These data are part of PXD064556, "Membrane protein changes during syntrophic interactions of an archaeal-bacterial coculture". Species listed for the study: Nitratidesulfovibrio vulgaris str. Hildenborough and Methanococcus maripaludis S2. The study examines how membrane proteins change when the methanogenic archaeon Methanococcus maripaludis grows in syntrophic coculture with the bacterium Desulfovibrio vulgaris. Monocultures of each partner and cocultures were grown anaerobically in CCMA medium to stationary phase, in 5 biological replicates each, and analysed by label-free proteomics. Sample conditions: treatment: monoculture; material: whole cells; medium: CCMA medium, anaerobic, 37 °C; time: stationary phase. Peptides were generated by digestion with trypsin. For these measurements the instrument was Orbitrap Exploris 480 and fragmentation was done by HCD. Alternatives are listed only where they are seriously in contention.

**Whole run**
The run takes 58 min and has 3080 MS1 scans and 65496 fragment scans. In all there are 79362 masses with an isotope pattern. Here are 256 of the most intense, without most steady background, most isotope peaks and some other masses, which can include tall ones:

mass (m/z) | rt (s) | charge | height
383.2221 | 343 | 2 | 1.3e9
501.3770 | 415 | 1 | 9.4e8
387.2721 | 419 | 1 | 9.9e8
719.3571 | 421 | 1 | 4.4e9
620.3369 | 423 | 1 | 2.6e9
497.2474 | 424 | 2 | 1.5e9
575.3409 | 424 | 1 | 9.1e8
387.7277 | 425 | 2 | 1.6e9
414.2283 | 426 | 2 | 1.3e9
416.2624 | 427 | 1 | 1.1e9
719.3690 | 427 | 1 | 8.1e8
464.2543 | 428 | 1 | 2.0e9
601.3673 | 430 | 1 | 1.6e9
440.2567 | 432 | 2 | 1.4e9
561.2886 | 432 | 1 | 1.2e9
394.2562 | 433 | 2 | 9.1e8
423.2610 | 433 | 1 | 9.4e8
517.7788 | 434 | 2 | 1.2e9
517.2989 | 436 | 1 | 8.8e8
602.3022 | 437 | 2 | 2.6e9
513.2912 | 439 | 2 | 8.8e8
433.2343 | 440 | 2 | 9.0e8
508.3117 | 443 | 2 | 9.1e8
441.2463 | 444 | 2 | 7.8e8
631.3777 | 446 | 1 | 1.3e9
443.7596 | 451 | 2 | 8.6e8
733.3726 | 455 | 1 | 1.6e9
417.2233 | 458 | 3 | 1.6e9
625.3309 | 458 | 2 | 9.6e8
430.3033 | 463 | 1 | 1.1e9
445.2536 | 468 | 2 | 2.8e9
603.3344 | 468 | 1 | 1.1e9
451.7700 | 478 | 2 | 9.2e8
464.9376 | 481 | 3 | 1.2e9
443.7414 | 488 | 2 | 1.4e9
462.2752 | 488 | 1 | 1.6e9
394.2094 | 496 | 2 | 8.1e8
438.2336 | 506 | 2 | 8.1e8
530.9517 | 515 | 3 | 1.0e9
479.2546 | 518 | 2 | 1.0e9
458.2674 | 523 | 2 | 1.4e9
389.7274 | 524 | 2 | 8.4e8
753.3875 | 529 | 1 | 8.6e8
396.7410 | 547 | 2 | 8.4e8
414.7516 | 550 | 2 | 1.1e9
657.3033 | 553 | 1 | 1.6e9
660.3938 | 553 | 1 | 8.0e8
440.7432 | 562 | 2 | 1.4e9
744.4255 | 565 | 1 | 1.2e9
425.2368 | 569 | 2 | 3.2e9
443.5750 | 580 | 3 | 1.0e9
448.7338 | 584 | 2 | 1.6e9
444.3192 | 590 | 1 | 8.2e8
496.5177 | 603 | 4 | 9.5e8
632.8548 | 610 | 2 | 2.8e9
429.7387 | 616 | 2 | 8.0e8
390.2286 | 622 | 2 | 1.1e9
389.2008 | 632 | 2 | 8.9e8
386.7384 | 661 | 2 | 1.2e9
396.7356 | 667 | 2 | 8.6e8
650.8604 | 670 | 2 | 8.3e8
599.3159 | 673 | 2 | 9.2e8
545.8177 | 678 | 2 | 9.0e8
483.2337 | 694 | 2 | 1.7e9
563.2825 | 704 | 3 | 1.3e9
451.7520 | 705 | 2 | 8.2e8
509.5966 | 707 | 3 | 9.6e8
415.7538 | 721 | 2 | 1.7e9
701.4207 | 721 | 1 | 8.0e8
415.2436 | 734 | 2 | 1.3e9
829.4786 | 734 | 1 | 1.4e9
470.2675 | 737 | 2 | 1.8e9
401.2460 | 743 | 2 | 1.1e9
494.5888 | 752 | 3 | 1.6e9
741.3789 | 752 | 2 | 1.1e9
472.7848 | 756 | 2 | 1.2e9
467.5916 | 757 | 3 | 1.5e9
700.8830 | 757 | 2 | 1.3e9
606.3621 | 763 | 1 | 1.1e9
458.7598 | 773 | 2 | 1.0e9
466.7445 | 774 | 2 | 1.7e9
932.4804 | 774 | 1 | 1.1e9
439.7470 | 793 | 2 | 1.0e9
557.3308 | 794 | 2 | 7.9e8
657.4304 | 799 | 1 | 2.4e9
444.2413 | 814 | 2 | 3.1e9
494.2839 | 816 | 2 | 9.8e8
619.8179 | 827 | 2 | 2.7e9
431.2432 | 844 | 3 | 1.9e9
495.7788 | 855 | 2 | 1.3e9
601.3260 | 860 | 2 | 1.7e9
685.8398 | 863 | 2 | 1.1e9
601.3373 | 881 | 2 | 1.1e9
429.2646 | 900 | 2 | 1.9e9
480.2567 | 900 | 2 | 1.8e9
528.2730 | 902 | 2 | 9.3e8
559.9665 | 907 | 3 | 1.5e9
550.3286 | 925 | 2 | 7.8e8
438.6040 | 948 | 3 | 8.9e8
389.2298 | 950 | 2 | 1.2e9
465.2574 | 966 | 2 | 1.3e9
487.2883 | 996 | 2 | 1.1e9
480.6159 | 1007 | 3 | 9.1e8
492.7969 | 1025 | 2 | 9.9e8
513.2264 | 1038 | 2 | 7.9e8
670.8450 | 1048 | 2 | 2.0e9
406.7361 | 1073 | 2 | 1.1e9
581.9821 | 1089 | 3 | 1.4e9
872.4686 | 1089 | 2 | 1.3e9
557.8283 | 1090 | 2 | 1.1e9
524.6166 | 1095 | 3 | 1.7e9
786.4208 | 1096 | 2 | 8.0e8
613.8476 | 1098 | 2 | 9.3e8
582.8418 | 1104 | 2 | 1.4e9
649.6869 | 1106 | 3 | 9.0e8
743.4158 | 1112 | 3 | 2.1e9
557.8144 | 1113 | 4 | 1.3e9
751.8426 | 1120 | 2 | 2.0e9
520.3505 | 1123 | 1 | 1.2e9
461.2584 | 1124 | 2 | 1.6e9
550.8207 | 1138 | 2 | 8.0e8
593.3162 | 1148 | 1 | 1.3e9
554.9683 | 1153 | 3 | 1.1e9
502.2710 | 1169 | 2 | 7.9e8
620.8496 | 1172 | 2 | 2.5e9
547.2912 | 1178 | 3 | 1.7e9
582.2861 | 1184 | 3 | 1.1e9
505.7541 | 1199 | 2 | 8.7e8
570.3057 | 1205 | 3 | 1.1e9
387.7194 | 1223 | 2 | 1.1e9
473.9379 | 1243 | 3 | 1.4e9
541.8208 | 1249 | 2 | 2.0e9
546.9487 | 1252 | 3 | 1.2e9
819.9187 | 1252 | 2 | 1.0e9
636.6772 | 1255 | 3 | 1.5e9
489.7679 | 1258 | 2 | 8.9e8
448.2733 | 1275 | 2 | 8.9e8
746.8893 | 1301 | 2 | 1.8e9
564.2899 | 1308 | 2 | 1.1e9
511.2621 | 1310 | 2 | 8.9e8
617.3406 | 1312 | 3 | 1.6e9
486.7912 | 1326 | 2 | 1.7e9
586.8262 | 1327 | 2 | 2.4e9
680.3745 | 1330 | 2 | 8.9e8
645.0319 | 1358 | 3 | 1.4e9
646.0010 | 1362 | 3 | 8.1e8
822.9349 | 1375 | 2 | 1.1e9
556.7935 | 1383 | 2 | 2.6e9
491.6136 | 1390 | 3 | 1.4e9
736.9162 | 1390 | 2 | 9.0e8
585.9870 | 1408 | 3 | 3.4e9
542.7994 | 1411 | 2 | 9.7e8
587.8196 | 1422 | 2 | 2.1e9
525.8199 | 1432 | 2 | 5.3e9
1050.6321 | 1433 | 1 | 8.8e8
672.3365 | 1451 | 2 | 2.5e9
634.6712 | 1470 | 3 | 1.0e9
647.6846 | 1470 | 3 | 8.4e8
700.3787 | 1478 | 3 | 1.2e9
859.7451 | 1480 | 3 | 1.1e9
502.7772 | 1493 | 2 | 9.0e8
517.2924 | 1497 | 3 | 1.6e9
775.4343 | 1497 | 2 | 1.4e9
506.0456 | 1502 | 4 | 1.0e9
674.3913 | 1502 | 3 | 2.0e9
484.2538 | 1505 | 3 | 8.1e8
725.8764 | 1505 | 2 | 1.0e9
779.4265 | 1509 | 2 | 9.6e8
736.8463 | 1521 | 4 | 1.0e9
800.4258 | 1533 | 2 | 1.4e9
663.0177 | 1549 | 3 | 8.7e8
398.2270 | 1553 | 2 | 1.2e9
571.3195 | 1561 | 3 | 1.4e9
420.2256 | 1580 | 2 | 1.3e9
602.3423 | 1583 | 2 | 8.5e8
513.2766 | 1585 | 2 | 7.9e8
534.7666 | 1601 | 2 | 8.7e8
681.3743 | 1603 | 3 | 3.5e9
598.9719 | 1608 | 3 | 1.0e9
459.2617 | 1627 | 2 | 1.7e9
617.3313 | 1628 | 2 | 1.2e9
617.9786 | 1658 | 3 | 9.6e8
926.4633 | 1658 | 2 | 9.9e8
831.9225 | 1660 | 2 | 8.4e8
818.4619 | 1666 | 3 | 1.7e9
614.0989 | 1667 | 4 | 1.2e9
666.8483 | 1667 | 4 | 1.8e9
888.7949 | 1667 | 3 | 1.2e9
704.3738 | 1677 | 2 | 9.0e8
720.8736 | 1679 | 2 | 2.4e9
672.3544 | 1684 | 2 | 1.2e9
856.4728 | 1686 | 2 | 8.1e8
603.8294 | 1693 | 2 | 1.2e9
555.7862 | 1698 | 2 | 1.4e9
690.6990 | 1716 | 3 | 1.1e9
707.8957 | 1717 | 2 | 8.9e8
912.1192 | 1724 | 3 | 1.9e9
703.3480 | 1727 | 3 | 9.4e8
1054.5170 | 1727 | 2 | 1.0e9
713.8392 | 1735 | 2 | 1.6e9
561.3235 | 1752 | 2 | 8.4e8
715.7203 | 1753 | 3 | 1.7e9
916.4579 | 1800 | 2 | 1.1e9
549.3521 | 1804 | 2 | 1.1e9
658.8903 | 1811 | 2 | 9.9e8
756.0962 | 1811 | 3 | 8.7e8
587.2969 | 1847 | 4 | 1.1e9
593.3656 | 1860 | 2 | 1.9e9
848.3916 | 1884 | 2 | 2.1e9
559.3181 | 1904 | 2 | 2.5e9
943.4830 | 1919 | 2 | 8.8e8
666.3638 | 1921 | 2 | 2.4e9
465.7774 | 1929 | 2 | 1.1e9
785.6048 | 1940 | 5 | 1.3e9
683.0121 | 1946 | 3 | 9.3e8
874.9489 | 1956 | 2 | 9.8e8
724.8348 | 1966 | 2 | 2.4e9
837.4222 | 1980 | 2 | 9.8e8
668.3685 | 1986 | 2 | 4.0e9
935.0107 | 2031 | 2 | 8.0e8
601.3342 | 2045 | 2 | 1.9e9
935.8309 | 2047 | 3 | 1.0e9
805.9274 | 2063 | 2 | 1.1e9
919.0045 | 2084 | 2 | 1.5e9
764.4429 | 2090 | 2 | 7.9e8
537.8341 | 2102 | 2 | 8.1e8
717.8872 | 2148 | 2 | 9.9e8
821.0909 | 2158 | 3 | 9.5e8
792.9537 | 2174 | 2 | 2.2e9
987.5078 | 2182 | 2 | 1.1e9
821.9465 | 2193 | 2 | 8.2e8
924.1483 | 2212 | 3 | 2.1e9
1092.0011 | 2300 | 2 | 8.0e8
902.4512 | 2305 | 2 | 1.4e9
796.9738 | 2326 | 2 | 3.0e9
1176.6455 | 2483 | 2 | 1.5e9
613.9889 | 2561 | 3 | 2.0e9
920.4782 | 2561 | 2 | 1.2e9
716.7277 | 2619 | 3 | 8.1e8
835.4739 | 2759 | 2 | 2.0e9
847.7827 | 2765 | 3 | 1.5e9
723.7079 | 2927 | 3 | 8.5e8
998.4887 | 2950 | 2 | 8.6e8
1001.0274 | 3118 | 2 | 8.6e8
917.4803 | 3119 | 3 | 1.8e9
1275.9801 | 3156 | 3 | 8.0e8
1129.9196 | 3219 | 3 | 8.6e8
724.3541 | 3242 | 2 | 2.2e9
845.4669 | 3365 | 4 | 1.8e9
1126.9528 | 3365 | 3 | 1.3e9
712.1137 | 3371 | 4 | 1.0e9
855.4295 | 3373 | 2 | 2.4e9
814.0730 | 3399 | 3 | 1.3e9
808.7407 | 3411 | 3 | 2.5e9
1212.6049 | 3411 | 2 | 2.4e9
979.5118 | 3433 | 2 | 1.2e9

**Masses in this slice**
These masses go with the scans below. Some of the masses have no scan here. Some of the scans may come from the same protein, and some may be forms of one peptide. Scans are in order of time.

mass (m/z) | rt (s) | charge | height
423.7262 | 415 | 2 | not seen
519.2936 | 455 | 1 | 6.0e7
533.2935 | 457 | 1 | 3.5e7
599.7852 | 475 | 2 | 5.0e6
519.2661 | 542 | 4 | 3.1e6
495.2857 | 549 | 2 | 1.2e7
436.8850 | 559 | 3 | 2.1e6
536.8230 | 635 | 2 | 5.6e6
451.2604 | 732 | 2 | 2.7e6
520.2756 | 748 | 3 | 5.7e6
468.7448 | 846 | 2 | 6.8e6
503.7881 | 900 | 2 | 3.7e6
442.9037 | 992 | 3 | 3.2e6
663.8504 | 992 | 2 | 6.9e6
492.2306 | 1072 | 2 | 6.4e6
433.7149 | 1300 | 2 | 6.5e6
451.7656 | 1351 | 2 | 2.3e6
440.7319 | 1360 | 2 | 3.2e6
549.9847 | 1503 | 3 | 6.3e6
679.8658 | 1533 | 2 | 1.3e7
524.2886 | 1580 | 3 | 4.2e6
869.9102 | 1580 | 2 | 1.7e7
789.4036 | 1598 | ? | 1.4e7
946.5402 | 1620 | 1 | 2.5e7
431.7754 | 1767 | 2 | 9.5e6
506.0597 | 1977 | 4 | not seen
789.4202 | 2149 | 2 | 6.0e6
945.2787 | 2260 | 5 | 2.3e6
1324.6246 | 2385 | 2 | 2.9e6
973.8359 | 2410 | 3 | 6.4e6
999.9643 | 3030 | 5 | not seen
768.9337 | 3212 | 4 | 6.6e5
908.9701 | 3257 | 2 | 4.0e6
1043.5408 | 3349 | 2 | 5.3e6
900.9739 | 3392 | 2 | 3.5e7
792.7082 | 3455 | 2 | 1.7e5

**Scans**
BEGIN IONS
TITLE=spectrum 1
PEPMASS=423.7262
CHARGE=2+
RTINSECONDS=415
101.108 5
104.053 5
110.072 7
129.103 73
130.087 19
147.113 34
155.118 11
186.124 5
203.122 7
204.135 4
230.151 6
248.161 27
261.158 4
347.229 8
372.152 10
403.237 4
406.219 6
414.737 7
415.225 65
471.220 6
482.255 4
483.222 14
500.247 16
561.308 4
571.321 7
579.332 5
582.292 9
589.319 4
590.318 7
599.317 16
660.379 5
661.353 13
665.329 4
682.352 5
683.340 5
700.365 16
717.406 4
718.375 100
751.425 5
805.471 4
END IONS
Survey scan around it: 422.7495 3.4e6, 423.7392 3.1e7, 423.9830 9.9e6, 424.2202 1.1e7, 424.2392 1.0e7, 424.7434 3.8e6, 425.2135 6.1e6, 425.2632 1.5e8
Proposed peptide: none found

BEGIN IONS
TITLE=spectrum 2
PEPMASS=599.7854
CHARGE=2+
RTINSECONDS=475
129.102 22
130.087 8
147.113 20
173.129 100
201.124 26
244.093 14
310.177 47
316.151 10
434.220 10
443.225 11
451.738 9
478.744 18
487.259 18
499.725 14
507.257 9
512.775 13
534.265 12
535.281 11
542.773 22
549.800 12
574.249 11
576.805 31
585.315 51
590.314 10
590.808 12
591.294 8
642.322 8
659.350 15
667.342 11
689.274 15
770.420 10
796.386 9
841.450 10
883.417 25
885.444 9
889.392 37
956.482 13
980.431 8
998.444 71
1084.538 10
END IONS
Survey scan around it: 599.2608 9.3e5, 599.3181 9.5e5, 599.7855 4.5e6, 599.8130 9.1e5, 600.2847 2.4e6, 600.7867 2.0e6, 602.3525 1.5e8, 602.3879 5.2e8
Proposed peptide: SLDSENKDYK
Probability: 0.99
Next best: none in contention
Source protein: DUF2254 domain-containing protein (MMP0005, Q6M1B1)
Peak annotations: y1-H2O 129.102; y1-NH3 130.087; y1 147.113; a2 173.129; b2 201.124; int EN 244.093; y2 310.177; b3 316.151; y8^2 499.725; y5 667.342; y6 796.386; y7 883.417; b8 889.392; y8-H2O 980.431; y8 998.444

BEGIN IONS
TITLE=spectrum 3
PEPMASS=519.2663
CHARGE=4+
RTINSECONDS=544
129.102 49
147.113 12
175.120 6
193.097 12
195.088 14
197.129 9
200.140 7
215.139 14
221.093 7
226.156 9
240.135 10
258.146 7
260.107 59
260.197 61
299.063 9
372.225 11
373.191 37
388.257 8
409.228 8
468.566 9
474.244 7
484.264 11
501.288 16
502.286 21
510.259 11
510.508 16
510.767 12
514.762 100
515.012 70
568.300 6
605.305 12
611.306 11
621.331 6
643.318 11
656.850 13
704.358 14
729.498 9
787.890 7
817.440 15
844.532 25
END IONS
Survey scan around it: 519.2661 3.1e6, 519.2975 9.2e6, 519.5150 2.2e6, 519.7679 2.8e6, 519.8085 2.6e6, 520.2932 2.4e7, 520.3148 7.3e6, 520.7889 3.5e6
Proposed peptide: KIETGSEGNNNLLESINNK
Probability: 0.60
Next best: another sequence or form (prob. 0.40)
Source protein: Vacuolar-type H+-ATPase subunit I/STV1 (HNP90_000819, A0A7J9PGX8), if the peptide is right
Peak annotations: y1-H2O 129.102; y1 147.113; b7^2 373.191; y7^2 409.228; prec-H2O^4 514.762; prec-NH3^4 515.012; y6 704.358; y7 817.440

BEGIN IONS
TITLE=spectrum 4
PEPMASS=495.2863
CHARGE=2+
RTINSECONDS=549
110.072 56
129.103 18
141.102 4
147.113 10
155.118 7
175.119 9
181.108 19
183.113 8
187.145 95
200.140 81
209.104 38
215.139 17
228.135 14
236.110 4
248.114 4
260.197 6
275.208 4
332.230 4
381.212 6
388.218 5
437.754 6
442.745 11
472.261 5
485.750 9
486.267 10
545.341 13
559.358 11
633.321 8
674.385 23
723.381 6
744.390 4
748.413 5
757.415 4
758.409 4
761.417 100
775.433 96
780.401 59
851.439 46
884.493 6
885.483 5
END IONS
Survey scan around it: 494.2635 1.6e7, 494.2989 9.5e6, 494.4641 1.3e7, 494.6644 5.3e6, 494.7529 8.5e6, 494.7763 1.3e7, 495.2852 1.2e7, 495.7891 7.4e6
Proposed peptide: TITDLNGKK
Probability: 0.99
Next best: none in contention
Source protein: Probable amino-acid ABC transporter (MMP0455, Q6M018)
Peak annotations: y1-H2O 129.103; y1 147.113; a2 187.145; b2 215.139; y2 275.208; y3 332.230; y7^2 388.218; y5 559.358; y6 674.385; y7-H2O 757.415; y7-NH3 758.409; y7 775.433

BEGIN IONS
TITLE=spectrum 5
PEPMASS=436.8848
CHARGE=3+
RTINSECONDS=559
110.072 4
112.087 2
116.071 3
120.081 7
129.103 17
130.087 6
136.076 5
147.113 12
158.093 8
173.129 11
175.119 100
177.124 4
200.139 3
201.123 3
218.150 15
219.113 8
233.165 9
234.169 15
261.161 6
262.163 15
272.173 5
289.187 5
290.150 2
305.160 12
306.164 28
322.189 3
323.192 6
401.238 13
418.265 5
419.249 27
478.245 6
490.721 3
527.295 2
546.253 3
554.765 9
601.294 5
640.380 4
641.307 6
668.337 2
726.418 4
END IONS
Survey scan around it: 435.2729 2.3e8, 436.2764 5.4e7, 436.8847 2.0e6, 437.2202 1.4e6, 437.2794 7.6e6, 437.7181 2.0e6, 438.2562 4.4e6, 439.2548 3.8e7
Proposed peptide: SLKSDHYMTAR
Probability: 0.99
Next best: none in contention
Source protein: DUF2254 domain-containing protein (MMP0005, Q6M1B1)
Peak annotations: H immonium 110.072; R-NH3 immonium 112.087; Y immonium 136.076; y1-NH3 158.093; a2 173.129; y1 175.119; b2 201.123; y4 478.245; y8^2 490.721; y9-NH3^2 546.253; y9^2 554.765; y5 641.307; b6 668.337

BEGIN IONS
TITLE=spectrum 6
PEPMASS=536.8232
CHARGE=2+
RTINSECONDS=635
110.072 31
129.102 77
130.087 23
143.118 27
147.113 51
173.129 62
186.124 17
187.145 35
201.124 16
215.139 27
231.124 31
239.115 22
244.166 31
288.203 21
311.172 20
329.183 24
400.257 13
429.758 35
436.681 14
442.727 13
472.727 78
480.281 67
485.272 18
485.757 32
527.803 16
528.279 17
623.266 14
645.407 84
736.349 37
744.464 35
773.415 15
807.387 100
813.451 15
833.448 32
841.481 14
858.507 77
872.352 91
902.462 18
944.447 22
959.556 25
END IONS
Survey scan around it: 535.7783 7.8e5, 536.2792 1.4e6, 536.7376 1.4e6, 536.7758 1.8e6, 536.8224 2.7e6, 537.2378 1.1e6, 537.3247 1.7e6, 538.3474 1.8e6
Proposed peptide: LTNVGKEALK
Probability: 0.99
Next best: none in contention
Source protein: Uncharacterized protein (MMP0752, Q6LZ77)
Peak annotations: y1-H2O 129.102; y1-NH3 130.087; y1 147.113; a2 187.145; b2 215.139; b3-H2O 311.172; b3 329.183; y8^2 429.758; y9^2 480.281; b5 485.272; y7 744.464; b8 813.451; y8-NH3 841.481; y8 858.507; y9 959.556

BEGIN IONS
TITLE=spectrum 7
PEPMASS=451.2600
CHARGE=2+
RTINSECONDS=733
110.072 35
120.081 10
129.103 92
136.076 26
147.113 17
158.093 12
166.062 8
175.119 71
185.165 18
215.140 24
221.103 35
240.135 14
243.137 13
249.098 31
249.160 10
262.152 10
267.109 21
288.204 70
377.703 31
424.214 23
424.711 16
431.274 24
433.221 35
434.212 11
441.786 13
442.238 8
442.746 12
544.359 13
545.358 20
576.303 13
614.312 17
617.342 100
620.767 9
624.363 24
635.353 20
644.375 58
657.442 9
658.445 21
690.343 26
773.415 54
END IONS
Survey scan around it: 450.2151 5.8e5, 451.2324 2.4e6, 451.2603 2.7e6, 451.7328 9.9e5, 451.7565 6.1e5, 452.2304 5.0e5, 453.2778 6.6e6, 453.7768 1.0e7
Proposed peptide: KEGIADLR
Probability: 0.99
Next best: none in contention
Source protein: ATP/GTP-binding site motif A (P-loop):Small GTP-binding protein domain (MMP0901, Q6LYT6)
Peak annotations: y1-NH3 158.093; y1 175.119; b2-H2O 240.135; y2 288.204; prec-NH3^2 442.746; b6 614.312; y6 644.375; y7 773.415

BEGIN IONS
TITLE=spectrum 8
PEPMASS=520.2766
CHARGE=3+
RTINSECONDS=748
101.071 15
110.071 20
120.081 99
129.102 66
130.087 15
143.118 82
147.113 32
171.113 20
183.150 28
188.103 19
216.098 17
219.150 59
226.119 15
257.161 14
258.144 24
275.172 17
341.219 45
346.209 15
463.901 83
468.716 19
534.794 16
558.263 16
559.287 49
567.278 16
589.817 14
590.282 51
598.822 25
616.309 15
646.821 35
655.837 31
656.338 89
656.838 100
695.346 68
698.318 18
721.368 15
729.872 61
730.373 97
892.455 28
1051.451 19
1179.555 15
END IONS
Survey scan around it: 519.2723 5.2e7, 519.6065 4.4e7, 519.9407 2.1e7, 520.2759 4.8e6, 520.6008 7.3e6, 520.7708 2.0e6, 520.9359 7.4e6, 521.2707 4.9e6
Proposed peptide: YTVVSATTYDK[Acetyl]LR
Probability: 0.40
Next best: another sequence or form (prob. 0.60)
Source protein: Uncharacterized protein (HNP86_001934, A0A7J9NWZ9), if the peptide is right
Peak annotations: K(ac) immonium 143.118; y10-NH3^2 589.817

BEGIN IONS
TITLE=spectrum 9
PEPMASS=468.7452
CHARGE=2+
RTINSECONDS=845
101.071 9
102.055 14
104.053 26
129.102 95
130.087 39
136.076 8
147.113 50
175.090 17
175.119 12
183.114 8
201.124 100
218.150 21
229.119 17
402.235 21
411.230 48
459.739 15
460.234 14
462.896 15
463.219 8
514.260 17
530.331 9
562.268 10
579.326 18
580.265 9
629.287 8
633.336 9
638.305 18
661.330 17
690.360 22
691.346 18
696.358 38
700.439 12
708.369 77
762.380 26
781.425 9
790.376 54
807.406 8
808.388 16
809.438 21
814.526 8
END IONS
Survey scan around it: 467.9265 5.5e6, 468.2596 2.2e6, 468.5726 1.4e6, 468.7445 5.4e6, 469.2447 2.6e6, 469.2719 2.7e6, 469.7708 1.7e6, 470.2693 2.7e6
Proposed peptide: DLERFEK
Probability: 0.99
Next best: none in contention
Source protein: Conserved hypothetical archaeal protein (MMP0239, Q6M0N1)
Peak annotations: E immonium 102.055; y1-H2O 129.102; y1-NH3 130.087; y1 147.113; a2 201.124; b2 229.119; y6^2 411.230; prec-H2O^2 459.739; prec-NH3^2 460.234; b4 514.260; y4 579.326; a5 633.336; b5 661.330; y5-H2O 690.360; y5-NH3 691.346; y5 708.369; a6 762.380; b6 790.376

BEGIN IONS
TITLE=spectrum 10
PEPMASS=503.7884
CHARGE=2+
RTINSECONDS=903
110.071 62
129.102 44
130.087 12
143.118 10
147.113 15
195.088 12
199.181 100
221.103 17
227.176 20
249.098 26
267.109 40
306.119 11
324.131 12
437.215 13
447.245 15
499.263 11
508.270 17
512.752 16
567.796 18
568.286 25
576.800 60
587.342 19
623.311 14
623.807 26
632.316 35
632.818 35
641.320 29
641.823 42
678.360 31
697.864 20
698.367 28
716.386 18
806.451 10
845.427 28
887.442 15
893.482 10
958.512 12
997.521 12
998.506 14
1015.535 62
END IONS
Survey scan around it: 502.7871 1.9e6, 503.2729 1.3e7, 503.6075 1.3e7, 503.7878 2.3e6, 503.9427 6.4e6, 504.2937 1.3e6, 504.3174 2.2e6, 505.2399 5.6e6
Proposed peptide: ISKFELNR
Probability: 0.75
Next best: another sequence or form (prob. 0.25)
Source protein: DUF2254 domain-containing protein (MMP0005, Q6M1B1), if the peptide is right
Peak annotations: y7^2 447.245; y5 678.360; y6 806.451; y7 893.482
Looks chimeric with: LIEHGLEEFRHK [z=3] - y1 147.113; b2 227.176; y4 587.342; y5 716.386; y6 845.427; y7 958.512; y8 1015.535

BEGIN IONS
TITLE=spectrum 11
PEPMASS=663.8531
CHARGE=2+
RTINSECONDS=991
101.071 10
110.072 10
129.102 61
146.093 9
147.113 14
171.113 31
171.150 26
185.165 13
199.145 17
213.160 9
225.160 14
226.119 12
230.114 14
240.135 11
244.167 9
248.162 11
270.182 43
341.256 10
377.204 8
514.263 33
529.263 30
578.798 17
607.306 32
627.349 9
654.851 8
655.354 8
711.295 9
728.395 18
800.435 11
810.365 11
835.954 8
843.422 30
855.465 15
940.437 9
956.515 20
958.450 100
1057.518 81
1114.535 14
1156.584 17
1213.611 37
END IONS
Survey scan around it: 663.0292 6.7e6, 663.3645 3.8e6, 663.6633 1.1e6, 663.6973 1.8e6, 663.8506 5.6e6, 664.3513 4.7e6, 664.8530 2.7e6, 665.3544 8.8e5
Proposed peptide: IGVVDDTIHETK
Probability: 0.50
Next best: LGVVDDTIHETK (prob. 0.50)
These differ only by I and L, which have the same mass.
Source protein: Probable amino-acid ABC transporter (MMP0455, Q6M018)
Peak annotations (top candidate): H immonium 110.072; y1-H2O 129.102; y1 147.113; b2 171.113; int VV-CO 171.150; int VV 199.145; y2 248.162; b3 270.182; y3 377.204; y4 514.263; y9^2 529.263; y10^2 578.798; y11^2 607.306; y5 627.349; prec-H2O^2 654.851; prec-H2O^2 iso1 655.354; y6 728.395; y7 843.422; y8-H2O 940.437; y8 958.450; y9 1057.518; y10 1156.584; y11 1213.611

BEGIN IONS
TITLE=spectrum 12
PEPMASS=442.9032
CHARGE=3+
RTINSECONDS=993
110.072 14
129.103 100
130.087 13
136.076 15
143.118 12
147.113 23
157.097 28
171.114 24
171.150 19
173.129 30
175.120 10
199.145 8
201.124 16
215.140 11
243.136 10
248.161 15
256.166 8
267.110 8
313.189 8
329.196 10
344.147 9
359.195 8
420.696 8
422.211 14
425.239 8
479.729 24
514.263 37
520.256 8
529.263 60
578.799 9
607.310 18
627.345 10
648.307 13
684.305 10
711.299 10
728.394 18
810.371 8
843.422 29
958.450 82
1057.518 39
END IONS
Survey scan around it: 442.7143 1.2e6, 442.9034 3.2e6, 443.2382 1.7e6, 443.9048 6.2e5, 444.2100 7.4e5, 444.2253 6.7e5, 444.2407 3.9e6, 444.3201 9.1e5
Proposed peptide: IGVVDDTIHETK
Probability: 0.50
Next best: LGVVDDTIHETK (prob. 0.50)
These differ only by I and L, which have the same mass.
Source protein: Probable amino-acid ABC transporter (MMP0455, Q6M018)
Peak annotations (top candidate): H immonium 110.072; y1-H2O 129.103; y1-NH3 130.087; a2 143.118; y1 147.113; int GV 157.097; b2 171.114; int VV-CO 171.150; int VV 199.145; int TI 215.140; y2 248.161; int GVV 256.166; int HE 267.110; y3-H2O 359.195; y7^2 422.211; y8^2 479.729; y4 514.263; y9-H2O^2 520.256; y9^2 529.263; y10^2 578.799; y11^2 607.310; y5 627.345; y6 728.394; y7 843.422; y8 958.450; y9 1057.518

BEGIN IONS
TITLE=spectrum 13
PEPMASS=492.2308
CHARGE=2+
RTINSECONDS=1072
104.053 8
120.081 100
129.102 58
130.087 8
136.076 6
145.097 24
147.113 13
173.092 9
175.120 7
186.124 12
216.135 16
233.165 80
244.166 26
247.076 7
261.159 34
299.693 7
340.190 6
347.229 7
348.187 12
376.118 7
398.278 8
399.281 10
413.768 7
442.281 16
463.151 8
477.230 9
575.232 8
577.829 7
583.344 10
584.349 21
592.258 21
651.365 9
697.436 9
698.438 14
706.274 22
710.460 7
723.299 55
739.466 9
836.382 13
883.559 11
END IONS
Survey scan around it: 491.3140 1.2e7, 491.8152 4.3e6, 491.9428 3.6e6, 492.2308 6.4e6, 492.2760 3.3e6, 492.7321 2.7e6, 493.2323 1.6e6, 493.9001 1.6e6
Proposed peptide: not identified

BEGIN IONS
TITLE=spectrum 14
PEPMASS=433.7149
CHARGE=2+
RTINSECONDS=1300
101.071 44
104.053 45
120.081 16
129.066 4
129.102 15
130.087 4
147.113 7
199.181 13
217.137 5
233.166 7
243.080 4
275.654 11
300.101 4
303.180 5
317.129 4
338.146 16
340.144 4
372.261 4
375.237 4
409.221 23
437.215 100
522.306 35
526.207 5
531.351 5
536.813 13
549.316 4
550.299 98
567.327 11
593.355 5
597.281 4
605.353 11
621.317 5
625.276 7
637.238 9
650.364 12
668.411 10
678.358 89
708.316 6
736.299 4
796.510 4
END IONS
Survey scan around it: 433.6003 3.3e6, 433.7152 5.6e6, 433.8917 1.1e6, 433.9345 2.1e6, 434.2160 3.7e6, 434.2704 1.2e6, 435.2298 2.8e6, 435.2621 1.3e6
Proposed peptide: no peptide assigned

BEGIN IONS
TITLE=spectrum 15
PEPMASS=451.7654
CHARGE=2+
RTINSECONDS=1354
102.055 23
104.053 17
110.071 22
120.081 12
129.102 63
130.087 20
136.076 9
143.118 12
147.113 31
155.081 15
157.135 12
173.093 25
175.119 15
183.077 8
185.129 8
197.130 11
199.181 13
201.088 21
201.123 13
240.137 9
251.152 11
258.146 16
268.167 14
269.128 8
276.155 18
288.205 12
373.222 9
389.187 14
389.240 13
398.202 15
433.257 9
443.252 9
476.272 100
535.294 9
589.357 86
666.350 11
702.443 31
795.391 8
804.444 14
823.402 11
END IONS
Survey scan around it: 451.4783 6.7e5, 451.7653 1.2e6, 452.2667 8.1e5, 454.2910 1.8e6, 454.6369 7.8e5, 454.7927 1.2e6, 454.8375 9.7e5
Proposed peptide: EAIISLEK
Probability: 0.98
Next best: none in contention
Source protein: DUF2254 domain-containing protein (MMP0005, Q6M1B1)
Peak annotations: a1 102.055; y1-H2O 129.102; y1-NH3 130.087; y1 147.113; int AI-CO 157.135; a2 173.093; b2-H2O 183.077; int AI 185.129; b2 201.088; int IS 201.123; y2-H2O 258.146; y2 276.155; y3 389.240; prec-NH3^2 443.252; y4 476.272; y5 589.357; y6 702.443

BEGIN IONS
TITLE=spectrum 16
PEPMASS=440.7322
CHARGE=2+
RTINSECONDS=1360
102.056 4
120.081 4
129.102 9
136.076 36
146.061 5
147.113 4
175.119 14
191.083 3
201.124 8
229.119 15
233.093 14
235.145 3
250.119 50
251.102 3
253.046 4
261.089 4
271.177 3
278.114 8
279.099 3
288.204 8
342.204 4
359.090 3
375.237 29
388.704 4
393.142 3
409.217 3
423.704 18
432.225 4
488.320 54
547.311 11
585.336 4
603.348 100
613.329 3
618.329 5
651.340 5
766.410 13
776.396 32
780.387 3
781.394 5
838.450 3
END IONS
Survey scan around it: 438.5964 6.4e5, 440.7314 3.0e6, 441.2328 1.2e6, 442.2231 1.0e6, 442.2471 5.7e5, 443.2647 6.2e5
Proposed peptide: NYDLSLR
Probability: 0.99
Next best: none in contention
Source protein: DUF2254 domain-containing protein (MMP0005, Q6M1B1)
Peak annotations: Y immonium 136.076; y1 175.119; int LS 201.124; int DL 229.119; a2 250.119; int YD-CO 251.102; b2-NH3 261.089; y2-NH3 271.177; b2 278.114; int YD 279.099; y2 288.204; y3 375.237; b3 393.142; y4 488.320; y5-H2O 585.336; y5 603.348; y6 766.410

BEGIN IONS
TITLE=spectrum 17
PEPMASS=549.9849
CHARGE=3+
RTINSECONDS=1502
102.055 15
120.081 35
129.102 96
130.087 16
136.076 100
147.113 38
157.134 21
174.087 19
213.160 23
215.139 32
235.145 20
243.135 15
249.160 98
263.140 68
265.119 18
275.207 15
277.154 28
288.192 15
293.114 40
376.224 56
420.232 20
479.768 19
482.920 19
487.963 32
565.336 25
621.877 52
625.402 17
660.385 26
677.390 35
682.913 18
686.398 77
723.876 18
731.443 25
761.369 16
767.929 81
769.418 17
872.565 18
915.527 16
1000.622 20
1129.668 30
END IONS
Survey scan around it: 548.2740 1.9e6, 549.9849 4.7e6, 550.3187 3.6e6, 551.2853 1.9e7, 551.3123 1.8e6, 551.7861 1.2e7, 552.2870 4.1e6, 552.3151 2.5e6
Proposed peptide: IYEIEQNLEKLKK
Probability: 0.99
Next best: none in contention
Source protein: Uncharacterized protein (MMP0752, Q6LZ77)
Peak annotations: E immonium 102.055; y1-H2O 129.102; y1-NH3 130.087; Y immonium 136.076; y1 147.113; int EI-CO 215.139; int EI 243.135; a2 249.160; int YE-CO 265.119; y2 275.207; b2 277.154; int YE 293.114; y9^2 565.336; y10^2 621.877; y11-H2O^2 677.390; y11^2 686.398; y12^2 767.929; y7 872.565; y8 1000.622; y9 1129.668

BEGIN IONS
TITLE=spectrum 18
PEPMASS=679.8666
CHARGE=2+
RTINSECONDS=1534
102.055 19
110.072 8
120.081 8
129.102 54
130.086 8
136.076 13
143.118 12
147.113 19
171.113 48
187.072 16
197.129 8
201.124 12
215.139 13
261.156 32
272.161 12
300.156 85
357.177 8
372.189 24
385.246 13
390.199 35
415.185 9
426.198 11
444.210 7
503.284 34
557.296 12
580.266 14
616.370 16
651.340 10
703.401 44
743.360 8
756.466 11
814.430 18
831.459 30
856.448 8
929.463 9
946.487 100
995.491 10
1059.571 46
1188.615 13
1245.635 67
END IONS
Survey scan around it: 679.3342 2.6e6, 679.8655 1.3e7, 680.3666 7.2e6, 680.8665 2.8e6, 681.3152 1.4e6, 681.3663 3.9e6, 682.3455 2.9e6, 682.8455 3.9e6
Proposed peptide: IGEIDQSLIENK
Probability: 0.99
Next best: none in contention
Source protein: Nucleic acid binding OB-fold tRNA/helicase-type (MMP0121, Q6M0Z7)
Peak annotations: E immonium 102.055; y1-H2O 129.102; y1-NH3 130.086; a2 143.118; y1 147.113; b2 171.113; int GE 187.072; int SL 201.124; y2 261.156; a3 272.161; b3 300.156; int IDQ 357.177; y3-H2O 372.189; y3 390.199; int GEID 415.185; int IDQS 444.210; y4 503.284; y5 616.370; y6 703.401; b7 743.360; y7-NH3 814.430; y7 831.459; b8 856.448; y8-NH3 929.463; y8 946.487; y9 1059.571; y10 1188.615; y11 1245.635

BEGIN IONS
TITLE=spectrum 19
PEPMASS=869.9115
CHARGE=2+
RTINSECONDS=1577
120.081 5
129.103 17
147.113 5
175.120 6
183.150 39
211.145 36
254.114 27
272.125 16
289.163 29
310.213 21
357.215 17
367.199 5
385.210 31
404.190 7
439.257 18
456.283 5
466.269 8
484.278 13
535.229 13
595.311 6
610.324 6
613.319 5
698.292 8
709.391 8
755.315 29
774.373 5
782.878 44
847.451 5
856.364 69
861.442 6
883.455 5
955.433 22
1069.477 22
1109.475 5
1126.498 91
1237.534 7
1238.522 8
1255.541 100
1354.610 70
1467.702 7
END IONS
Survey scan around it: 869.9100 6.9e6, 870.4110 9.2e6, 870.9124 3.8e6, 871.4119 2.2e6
Proposed peptide: unidentified

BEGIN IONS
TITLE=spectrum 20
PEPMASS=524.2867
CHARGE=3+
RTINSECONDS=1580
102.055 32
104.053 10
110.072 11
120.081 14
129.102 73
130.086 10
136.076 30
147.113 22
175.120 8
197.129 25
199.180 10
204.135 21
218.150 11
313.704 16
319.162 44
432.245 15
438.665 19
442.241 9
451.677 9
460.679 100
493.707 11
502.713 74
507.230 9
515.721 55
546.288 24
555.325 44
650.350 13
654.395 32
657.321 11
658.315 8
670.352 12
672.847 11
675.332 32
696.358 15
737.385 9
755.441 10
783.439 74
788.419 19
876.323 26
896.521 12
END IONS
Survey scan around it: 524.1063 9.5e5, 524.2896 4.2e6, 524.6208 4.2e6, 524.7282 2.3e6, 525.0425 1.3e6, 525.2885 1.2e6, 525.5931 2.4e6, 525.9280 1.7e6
Proposed peptide: no peptide assigned

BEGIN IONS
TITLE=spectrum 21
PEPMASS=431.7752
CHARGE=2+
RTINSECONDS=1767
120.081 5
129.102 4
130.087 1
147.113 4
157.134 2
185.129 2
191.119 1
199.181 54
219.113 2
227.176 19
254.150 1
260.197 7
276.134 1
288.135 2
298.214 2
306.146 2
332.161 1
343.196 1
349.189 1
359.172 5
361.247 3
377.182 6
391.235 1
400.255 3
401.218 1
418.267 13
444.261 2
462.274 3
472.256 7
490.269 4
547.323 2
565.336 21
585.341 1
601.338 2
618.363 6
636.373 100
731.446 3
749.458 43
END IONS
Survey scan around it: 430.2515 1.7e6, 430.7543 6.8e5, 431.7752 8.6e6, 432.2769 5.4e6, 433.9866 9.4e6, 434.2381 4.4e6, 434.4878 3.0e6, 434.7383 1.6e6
Proposed peptide: ILAFGTLK
Probability: 0.99
Next best: none in contention
Source protein: Nucleic acid binding OB-fold tRNA/helicase-type (MMP0121, Q6M0Z7)
Peak annotations: F immonium 120.081; y1-H2O 129.102; y1-NH3 130.087; y1 147.113; int LA-CO 157.134; int LA 185.129; int AF-CO 191.119; a2 199.181; int AF 219.113; b2 227.176; y2 260.197; int AFG 276.134; int FGT-H2O 288.135; b3 298.214; int FGT 306.146; y3 361.247; int AFGT 377.182; y4-H2O 400.255; y4 418.267; y5-H2O 547.323; y5 565.336; b6-H2O 585.341; y6-H2O 618.363; y6 636.373; y7-H2O 731.446; y7 749.458

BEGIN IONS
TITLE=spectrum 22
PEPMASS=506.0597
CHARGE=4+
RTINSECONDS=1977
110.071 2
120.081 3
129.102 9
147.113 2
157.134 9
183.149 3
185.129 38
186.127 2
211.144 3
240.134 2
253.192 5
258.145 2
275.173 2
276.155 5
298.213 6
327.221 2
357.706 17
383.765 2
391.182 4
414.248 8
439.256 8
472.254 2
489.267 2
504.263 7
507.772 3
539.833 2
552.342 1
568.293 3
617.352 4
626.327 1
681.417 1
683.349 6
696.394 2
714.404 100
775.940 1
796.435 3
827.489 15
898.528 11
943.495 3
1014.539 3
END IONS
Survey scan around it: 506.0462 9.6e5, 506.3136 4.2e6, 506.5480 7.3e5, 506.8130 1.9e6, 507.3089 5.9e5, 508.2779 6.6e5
Proposed peptide: unknown

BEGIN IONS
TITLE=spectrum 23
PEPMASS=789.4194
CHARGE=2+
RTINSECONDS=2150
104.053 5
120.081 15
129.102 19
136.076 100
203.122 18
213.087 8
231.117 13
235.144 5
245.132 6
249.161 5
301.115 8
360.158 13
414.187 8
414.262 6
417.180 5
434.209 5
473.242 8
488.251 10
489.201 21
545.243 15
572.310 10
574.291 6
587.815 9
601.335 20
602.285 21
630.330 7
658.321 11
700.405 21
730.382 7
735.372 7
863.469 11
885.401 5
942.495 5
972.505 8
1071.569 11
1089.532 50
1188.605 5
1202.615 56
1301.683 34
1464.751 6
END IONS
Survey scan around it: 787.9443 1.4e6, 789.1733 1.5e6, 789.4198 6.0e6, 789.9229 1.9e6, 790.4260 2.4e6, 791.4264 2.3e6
Proposed peptide: unassigned

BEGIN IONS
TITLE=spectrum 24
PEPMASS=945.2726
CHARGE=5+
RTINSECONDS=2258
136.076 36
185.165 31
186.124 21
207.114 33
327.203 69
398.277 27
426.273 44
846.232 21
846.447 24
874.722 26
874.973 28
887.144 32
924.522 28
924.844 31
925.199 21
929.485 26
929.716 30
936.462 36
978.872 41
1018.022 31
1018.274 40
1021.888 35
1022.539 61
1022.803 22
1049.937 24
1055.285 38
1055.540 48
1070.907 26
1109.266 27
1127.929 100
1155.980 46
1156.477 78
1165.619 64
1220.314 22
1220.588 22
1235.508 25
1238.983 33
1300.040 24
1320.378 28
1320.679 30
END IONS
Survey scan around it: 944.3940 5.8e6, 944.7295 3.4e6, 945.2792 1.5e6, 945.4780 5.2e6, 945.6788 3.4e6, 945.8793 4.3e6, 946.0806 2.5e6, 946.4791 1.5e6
Proposed peptide: no reliable match

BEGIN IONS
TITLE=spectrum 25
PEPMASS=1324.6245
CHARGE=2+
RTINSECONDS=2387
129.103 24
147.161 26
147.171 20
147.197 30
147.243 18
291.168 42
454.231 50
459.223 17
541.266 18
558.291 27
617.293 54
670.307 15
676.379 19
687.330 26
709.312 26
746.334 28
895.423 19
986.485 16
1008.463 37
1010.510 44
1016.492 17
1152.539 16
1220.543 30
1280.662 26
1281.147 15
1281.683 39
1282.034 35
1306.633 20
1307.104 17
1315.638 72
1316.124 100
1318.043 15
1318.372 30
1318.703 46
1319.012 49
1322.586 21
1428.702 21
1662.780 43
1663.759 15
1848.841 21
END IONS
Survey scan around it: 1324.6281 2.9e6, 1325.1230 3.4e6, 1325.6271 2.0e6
Proposed peptide: none found

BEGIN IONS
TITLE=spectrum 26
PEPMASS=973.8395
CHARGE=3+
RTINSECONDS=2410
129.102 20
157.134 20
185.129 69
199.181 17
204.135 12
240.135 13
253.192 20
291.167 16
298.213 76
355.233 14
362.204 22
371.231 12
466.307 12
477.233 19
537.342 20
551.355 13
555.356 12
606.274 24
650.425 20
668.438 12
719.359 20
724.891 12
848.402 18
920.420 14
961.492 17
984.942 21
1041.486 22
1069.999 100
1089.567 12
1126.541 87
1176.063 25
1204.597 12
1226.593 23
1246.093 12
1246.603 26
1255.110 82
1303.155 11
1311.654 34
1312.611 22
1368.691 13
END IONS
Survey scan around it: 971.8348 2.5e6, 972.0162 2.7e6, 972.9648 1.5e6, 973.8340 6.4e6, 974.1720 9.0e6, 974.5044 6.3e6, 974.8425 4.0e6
Proposed peptide: IAIIGTVIGLENDENYDKLEIEDASGK
Probability: 0.99
Next best: none in contention
Source protein: Nucleic acid binding OB-fold tRNA/helicase-type (MMP0121, Q6M0Z7)
Peak annotations: y1-H2O 129.102; a2 157.134; b2 185.129; y2 204.135; y3 291.167; b3 298.213; int AIIG 355.233; y4 362.204; int KLE 371.231; y5 477.233; b6-H2O 551.355; y6 606.274; b7-H2O 650.425; b7 668.438; y7 719.359; y8 848.402; y16^2 920.420; y9 961.492; y17^2 984.942; y18^2 1041.486; y19^2 1069.999; y10 1089.567; y20^2 1126.541; y21^2 1176.063; y11 1204.597; y22^2 1226.593; y23-H2O^2 1246.093; y23-NH3^2 1246.603; y23^2 1255.110; y24-NH3^2 1303.155; y24^2 1311.654

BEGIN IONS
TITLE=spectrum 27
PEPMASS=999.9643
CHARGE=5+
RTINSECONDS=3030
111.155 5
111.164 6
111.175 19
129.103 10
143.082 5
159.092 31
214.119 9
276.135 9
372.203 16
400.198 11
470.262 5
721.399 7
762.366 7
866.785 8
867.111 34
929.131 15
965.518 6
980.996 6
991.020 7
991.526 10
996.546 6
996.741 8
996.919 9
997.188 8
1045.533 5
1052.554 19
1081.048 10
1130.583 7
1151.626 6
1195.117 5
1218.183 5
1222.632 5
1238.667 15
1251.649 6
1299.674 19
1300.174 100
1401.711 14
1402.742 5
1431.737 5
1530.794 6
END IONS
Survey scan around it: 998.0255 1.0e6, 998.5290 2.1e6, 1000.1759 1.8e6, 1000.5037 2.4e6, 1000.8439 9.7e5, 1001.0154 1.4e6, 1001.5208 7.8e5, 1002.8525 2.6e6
Proposed peptide: none found
Seems to contain ions of: LDVAAEYSVSMLSTAMALK [z=2] - b5 470.262; b7 762.366; y9 965.518; y10 1052.554; y13 1401.711

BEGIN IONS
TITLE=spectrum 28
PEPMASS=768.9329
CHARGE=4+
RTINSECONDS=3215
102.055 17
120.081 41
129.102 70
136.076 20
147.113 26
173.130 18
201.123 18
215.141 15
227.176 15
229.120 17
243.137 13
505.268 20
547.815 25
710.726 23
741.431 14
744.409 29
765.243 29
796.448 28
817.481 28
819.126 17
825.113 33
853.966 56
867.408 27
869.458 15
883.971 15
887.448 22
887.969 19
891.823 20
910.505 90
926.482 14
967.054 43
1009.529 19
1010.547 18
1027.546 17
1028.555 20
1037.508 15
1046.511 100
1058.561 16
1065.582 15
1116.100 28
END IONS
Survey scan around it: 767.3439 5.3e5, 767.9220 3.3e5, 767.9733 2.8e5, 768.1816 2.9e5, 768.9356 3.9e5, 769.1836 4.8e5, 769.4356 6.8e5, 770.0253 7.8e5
Proposed peptide: EILKNEAAGTLILDALNNFSKPAIEFIK
Probability: 0.90
Next best: none in contention
Source protein: DUF2254 domain-containing protein (MMP0005, Q6M1B1)
Peak annotations: a1 102.055; F immonium 120.081; y1-H2O 129.102; y1 147.113; int LD-CO 201.123; a2 215.141; int IL 227.176; int LD 229.120; b2 243.137; b10-H2O^2 505.268; y14^2 796.448; y7 817.481; y15^2 853.966; b8 869.458; y16^2 910.505; b9 926.482; y17^2 967.054; b10-H2O 1009.529; b10 1027.546; b10 iso1 1028.555; y19-NH3^2 1065.582

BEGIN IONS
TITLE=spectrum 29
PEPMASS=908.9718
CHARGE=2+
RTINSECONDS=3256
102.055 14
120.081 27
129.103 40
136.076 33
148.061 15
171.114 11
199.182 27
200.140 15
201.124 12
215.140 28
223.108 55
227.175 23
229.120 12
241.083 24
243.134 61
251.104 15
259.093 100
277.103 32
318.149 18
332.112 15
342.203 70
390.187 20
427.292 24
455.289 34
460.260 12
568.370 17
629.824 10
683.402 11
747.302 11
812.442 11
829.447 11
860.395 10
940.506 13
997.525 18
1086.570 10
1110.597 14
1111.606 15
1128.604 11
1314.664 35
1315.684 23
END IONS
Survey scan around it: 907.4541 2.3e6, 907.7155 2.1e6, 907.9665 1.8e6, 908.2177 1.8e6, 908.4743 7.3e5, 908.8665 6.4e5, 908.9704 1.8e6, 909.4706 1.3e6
Proposed peptide: LLDILDEQGLM[Oxidation]GLLEE
Probability: 0.99
Next best: none in contention
Source protein: ATP/GTP-binding site motif A (P-loop):Small GTP-binding protein domain (MMP0901, Q6LYT6)
Peak annotations: E immonium 102.055; y1 148.061; int GL 171.114; a2 199.182; int LD-CO 201.124; int LE-CO 215.140; b2 227.175; int LD 229.120; int LE 243.134; y2-H2O 259.093; y2 277.103; int GLM[Oxidation] 318.149; b3 342.203; y3 390.187; a4 427.292; b4 455.289; b5 568.370; b6 683.402; b7 812.442; b8 940.506; b9 997.525; b10 1110.597; b10 iso1 1111.606; b12 1314.664

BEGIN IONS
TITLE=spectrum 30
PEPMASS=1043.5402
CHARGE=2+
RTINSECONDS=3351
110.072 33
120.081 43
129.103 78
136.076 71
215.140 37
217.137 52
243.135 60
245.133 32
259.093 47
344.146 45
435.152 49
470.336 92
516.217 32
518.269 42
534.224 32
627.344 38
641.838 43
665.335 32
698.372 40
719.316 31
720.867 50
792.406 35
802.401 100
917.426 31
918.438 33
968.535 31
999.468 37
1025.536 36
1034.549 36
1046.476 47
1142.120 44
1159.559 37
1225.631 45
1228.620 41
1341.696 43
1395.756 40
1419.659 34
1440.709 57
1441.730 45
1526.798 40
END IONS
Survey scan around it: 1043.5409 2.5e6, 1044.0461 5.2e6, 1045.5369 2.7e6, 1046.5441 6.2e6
Proposed peptide: ERLLDILDEQGLMGLLEE
Probability: 0.90
Next best: none in contention
Source protein: ATP/GTP-binding site motif A (P-loop):Small GTP-binding protein domain (MMP0901, Q6LYT6)
Peak annotations: y2-H2O 259.093; b5 627.344; b11^2 641.838; b12^2 698.372; b14^2 792.406; b8 968.535; prec-H2O^2 1034.549; b10 1225.631; b12 1395.756; y13-H2O 1441.730; b13 1526.798

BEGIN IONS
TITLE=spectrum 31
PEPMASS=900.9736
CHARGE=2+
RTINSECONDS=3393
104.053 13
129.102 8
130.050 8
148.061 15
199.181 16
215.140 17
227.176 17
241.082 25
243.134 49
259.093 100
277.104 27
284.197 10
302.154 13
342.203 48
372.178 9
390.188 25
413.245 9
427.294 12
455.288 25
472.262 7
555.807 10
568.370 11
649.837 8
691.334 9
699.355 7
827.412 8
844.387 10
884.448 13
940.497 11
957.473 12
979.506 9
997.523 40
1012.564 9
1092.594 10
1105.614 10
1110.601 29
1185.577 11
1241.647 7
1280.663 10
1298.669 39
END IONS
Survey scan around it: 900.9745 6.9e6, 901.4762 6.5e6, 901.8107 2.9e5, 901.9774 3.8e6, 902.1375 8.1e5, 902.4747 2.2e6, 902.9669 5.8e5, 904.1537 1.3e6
Against scan 29, the neutral mass is about 16.00 Da lighter. Recurring here: that scan's b4, b5, b8, b9, b10, y1, y2 and y3. Shifted by that mass: scan 29's b12 to 1298.669.
Proposed peptide: LLDILDEQGLMGLLEE
Probability: 0.99
Next best: none in contention
Source protein: ATP/GTP-binding site motif A (P-loop):Small GTP-binding protein domain (MMP0901, Q6LYT6)
Peak annotations: M immonium 104.053; y1-H2O 130.050; y1 148.061; a2 199.181; int LE-CO 215.140; b2 227.176; int LE 243.134; y2-H2O 259.093; y2 277.104; int GLL 284.197; int GLM 302.154; b3 342.203; y3-H2O 372.178; y3 390.188; a4 427.294; b4 455.288; b5 568.370; y6 691.334; b8 940.497; b9-H2O 979.506; b9 997.523; b10-H2O 1092.594; b10 1110.601; b11 1241.647; b12-H2O 1280.663; b12 1298.669

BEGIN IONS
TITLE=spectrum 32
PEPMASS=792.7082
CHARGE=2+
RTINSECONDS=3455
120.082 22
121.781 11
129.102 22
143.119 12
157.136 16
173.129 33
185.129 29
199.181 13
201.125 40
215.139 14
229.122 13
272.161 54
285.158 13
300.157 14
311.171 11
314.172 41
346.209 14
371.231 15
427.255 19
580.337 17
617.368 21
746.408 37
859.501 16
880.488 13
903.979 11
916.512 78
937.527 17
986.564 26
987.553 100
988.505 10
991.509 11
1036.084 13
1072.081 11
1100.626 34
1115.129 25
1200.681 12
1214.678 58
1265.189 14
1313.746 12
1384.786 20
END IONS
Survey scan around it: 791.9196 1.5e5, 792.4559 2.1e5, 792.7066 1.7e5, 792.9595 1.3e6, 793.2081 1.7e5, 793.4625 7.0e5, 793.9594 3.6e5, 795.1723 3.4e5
Proposed peptide: no confident match
Seems to contain ions of: TVAVNLAGIEGTLAAGK [z=2] - b2 201.125; b3 272.161; y4 346.209; b4 371.231; y8 746.408; y10 916.512; y11 987.553; y12 1100.626; y13 1214.678; y14 1313.746; y15 1384.786

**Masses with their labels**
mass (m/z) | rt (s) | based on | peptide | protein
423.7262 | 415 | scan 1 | not assigned | -
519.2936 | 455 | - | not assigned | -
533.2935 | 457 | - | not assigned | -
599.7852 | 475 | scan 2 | SLDSENKDYK | DUF2254 domain-containing protein (Q6M1B1)
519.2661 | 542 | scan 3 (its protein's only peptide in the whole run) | KIETGSEGNNNLLESINNK (uncertain) | Vacuolar-type H+-ATPase subunit I/STV1 (A0A7J9PGX8), if the peptide is right (rests on one peptide)
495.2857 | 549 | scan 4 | TITDLNGKK | Probable amino-acid ABC transporter (Q6M018)
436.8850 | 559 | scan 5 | SLKSDHYMTAR | DUF2254 domain-containing protein (Q6M1B1)
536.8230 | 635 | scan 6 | LTNVGKEALK | Uncharacterized protein (Q6LZ77)
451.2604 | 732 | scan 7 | KEGIADLR | ATP/GTP-binding site motif A (P-loop):Small GTP-binding protein domain (Q6LYT6)
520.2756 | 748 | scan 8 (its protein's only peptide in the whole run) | YTVVSATTYDK[Acetyl]LR (only a guess) | Uncharacterized protein (A0A7J9NWZ9), if the peptide is right (rests on one peptide)
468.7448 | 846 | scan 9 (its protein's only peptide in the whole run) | DLERFEK | Conserved hypothetical archaeal protein (Q6M0N1) (rests on one peptide)
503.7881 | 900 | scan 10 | ISKFELNR (uncertain) | DUF2254 domain-containing protein (Q6M1B1), if the peptide is right
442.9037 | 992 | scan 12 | IGVVDDTIHETK (I or L uncertain) | Probable amino-acid ABC transporter (Q6M018)
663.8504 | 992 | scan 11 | IGVVDDTIHETK (I or L uncertain) | Probable amino-acid ABC transporter (Q6M018)
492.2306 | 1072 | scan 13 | not assigned | -
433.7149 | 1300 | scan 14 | not assigned | -
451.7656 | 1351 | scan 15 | EAIISLEK | DUF2254 domain-containing protein (Q6M1B1)
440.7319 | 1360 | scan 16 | NYDLSLR | DUF2254 domain-containing protein (Q6M1B1)
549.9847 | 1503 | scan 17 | IYEIEQNLEKLKK | Uncharacterized protein (Q6LZ77)
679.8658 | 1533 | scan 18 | IGEIDQSLIENK | Nucleic acid binding OB-fold tRNA/helicase-type (Q6M0Z7)
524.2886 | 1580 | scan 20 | not assigned | -
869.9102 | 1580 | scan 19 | not assigned | -
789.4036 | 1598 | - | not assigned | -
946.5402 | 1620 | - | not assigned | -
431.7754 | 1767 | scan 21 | ILAFGTLK | Nucleic acid binding OB-fold tRNA/helicase-type (Q6M0Z7)
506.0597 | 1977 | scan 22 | not assigned | -
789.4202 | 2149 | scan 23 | not assigned | -
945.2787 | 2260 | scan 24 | not assigned | -
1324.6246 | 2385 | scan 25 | not assigned | -
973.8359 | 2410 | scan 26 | IAIIGTVIGLENDENYDKLEIEDASGK | Nucleic acid binding OB-fold tRNA/helicase-type (Q6M0Z7)
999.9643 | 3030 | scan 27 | not assigned | -
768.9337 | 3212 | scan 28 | EILKNEAAGTLILDALNNFSKPAIEFIK | DUF2254 domain-containing protein (Q6M1B1)
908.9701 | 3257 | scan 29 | LLDILDEQGLM[Oxidation]GLLEE | ATP/GTP-binding site motif A (P-loop):Small GTP-binding protein domain (Q6LYT6)
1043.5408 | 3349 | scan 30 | ERLLDILDEQGLMGLLEE | ATP/GTP-binding site motif A (P-loop):Small GTP-binding protein domain (Q6LYT6)
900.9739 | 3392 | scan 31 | LLDILDEQGLMGLLEE | ATP/GTP-binding site motif A (P-loop):Small GTP-binding protein domain (Q6LYT6)
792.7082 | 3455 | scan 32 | not assigned | -

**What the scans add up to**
- Scans 2, 5, 15, 16 and 28: 5 peptides of DUF2254 domain-containing protein (MMP0005, Q6M1B1). These scans cover residues 187-196, 216-226, 275-282, 291-297 and 380-407 of its 527 residues. Scan 10 may belong here too.
- Scans 4, 11 and 12: 2 peptides of Probable amino-acid ABC transporter (MMP0455, Q6M018). These scans cover residues 131-151 of its 248 residues.
- Scans 6 and 17: 2 peptides of Uncharacterized protein (MMP0752, Q6LZ77). These scans cover residues 74-96 of its 99 residues.
- Scans 7, 29, 30 and 31: 3 peptides of ATP/GTP-binding site motif A (P-loop):Small GTP-binding protein domain (MMP0901, Q6LYT6). These scans cover residues 320-345 of its 345 residues.
- Scans 18, 21 and 26: 3 peptides of Nucleic acid binding OB-fold tRNA/helicase-type (MMP0121, Q6M0Z7). These scans cover residues 7-45 and 62-69 of its 105 residues.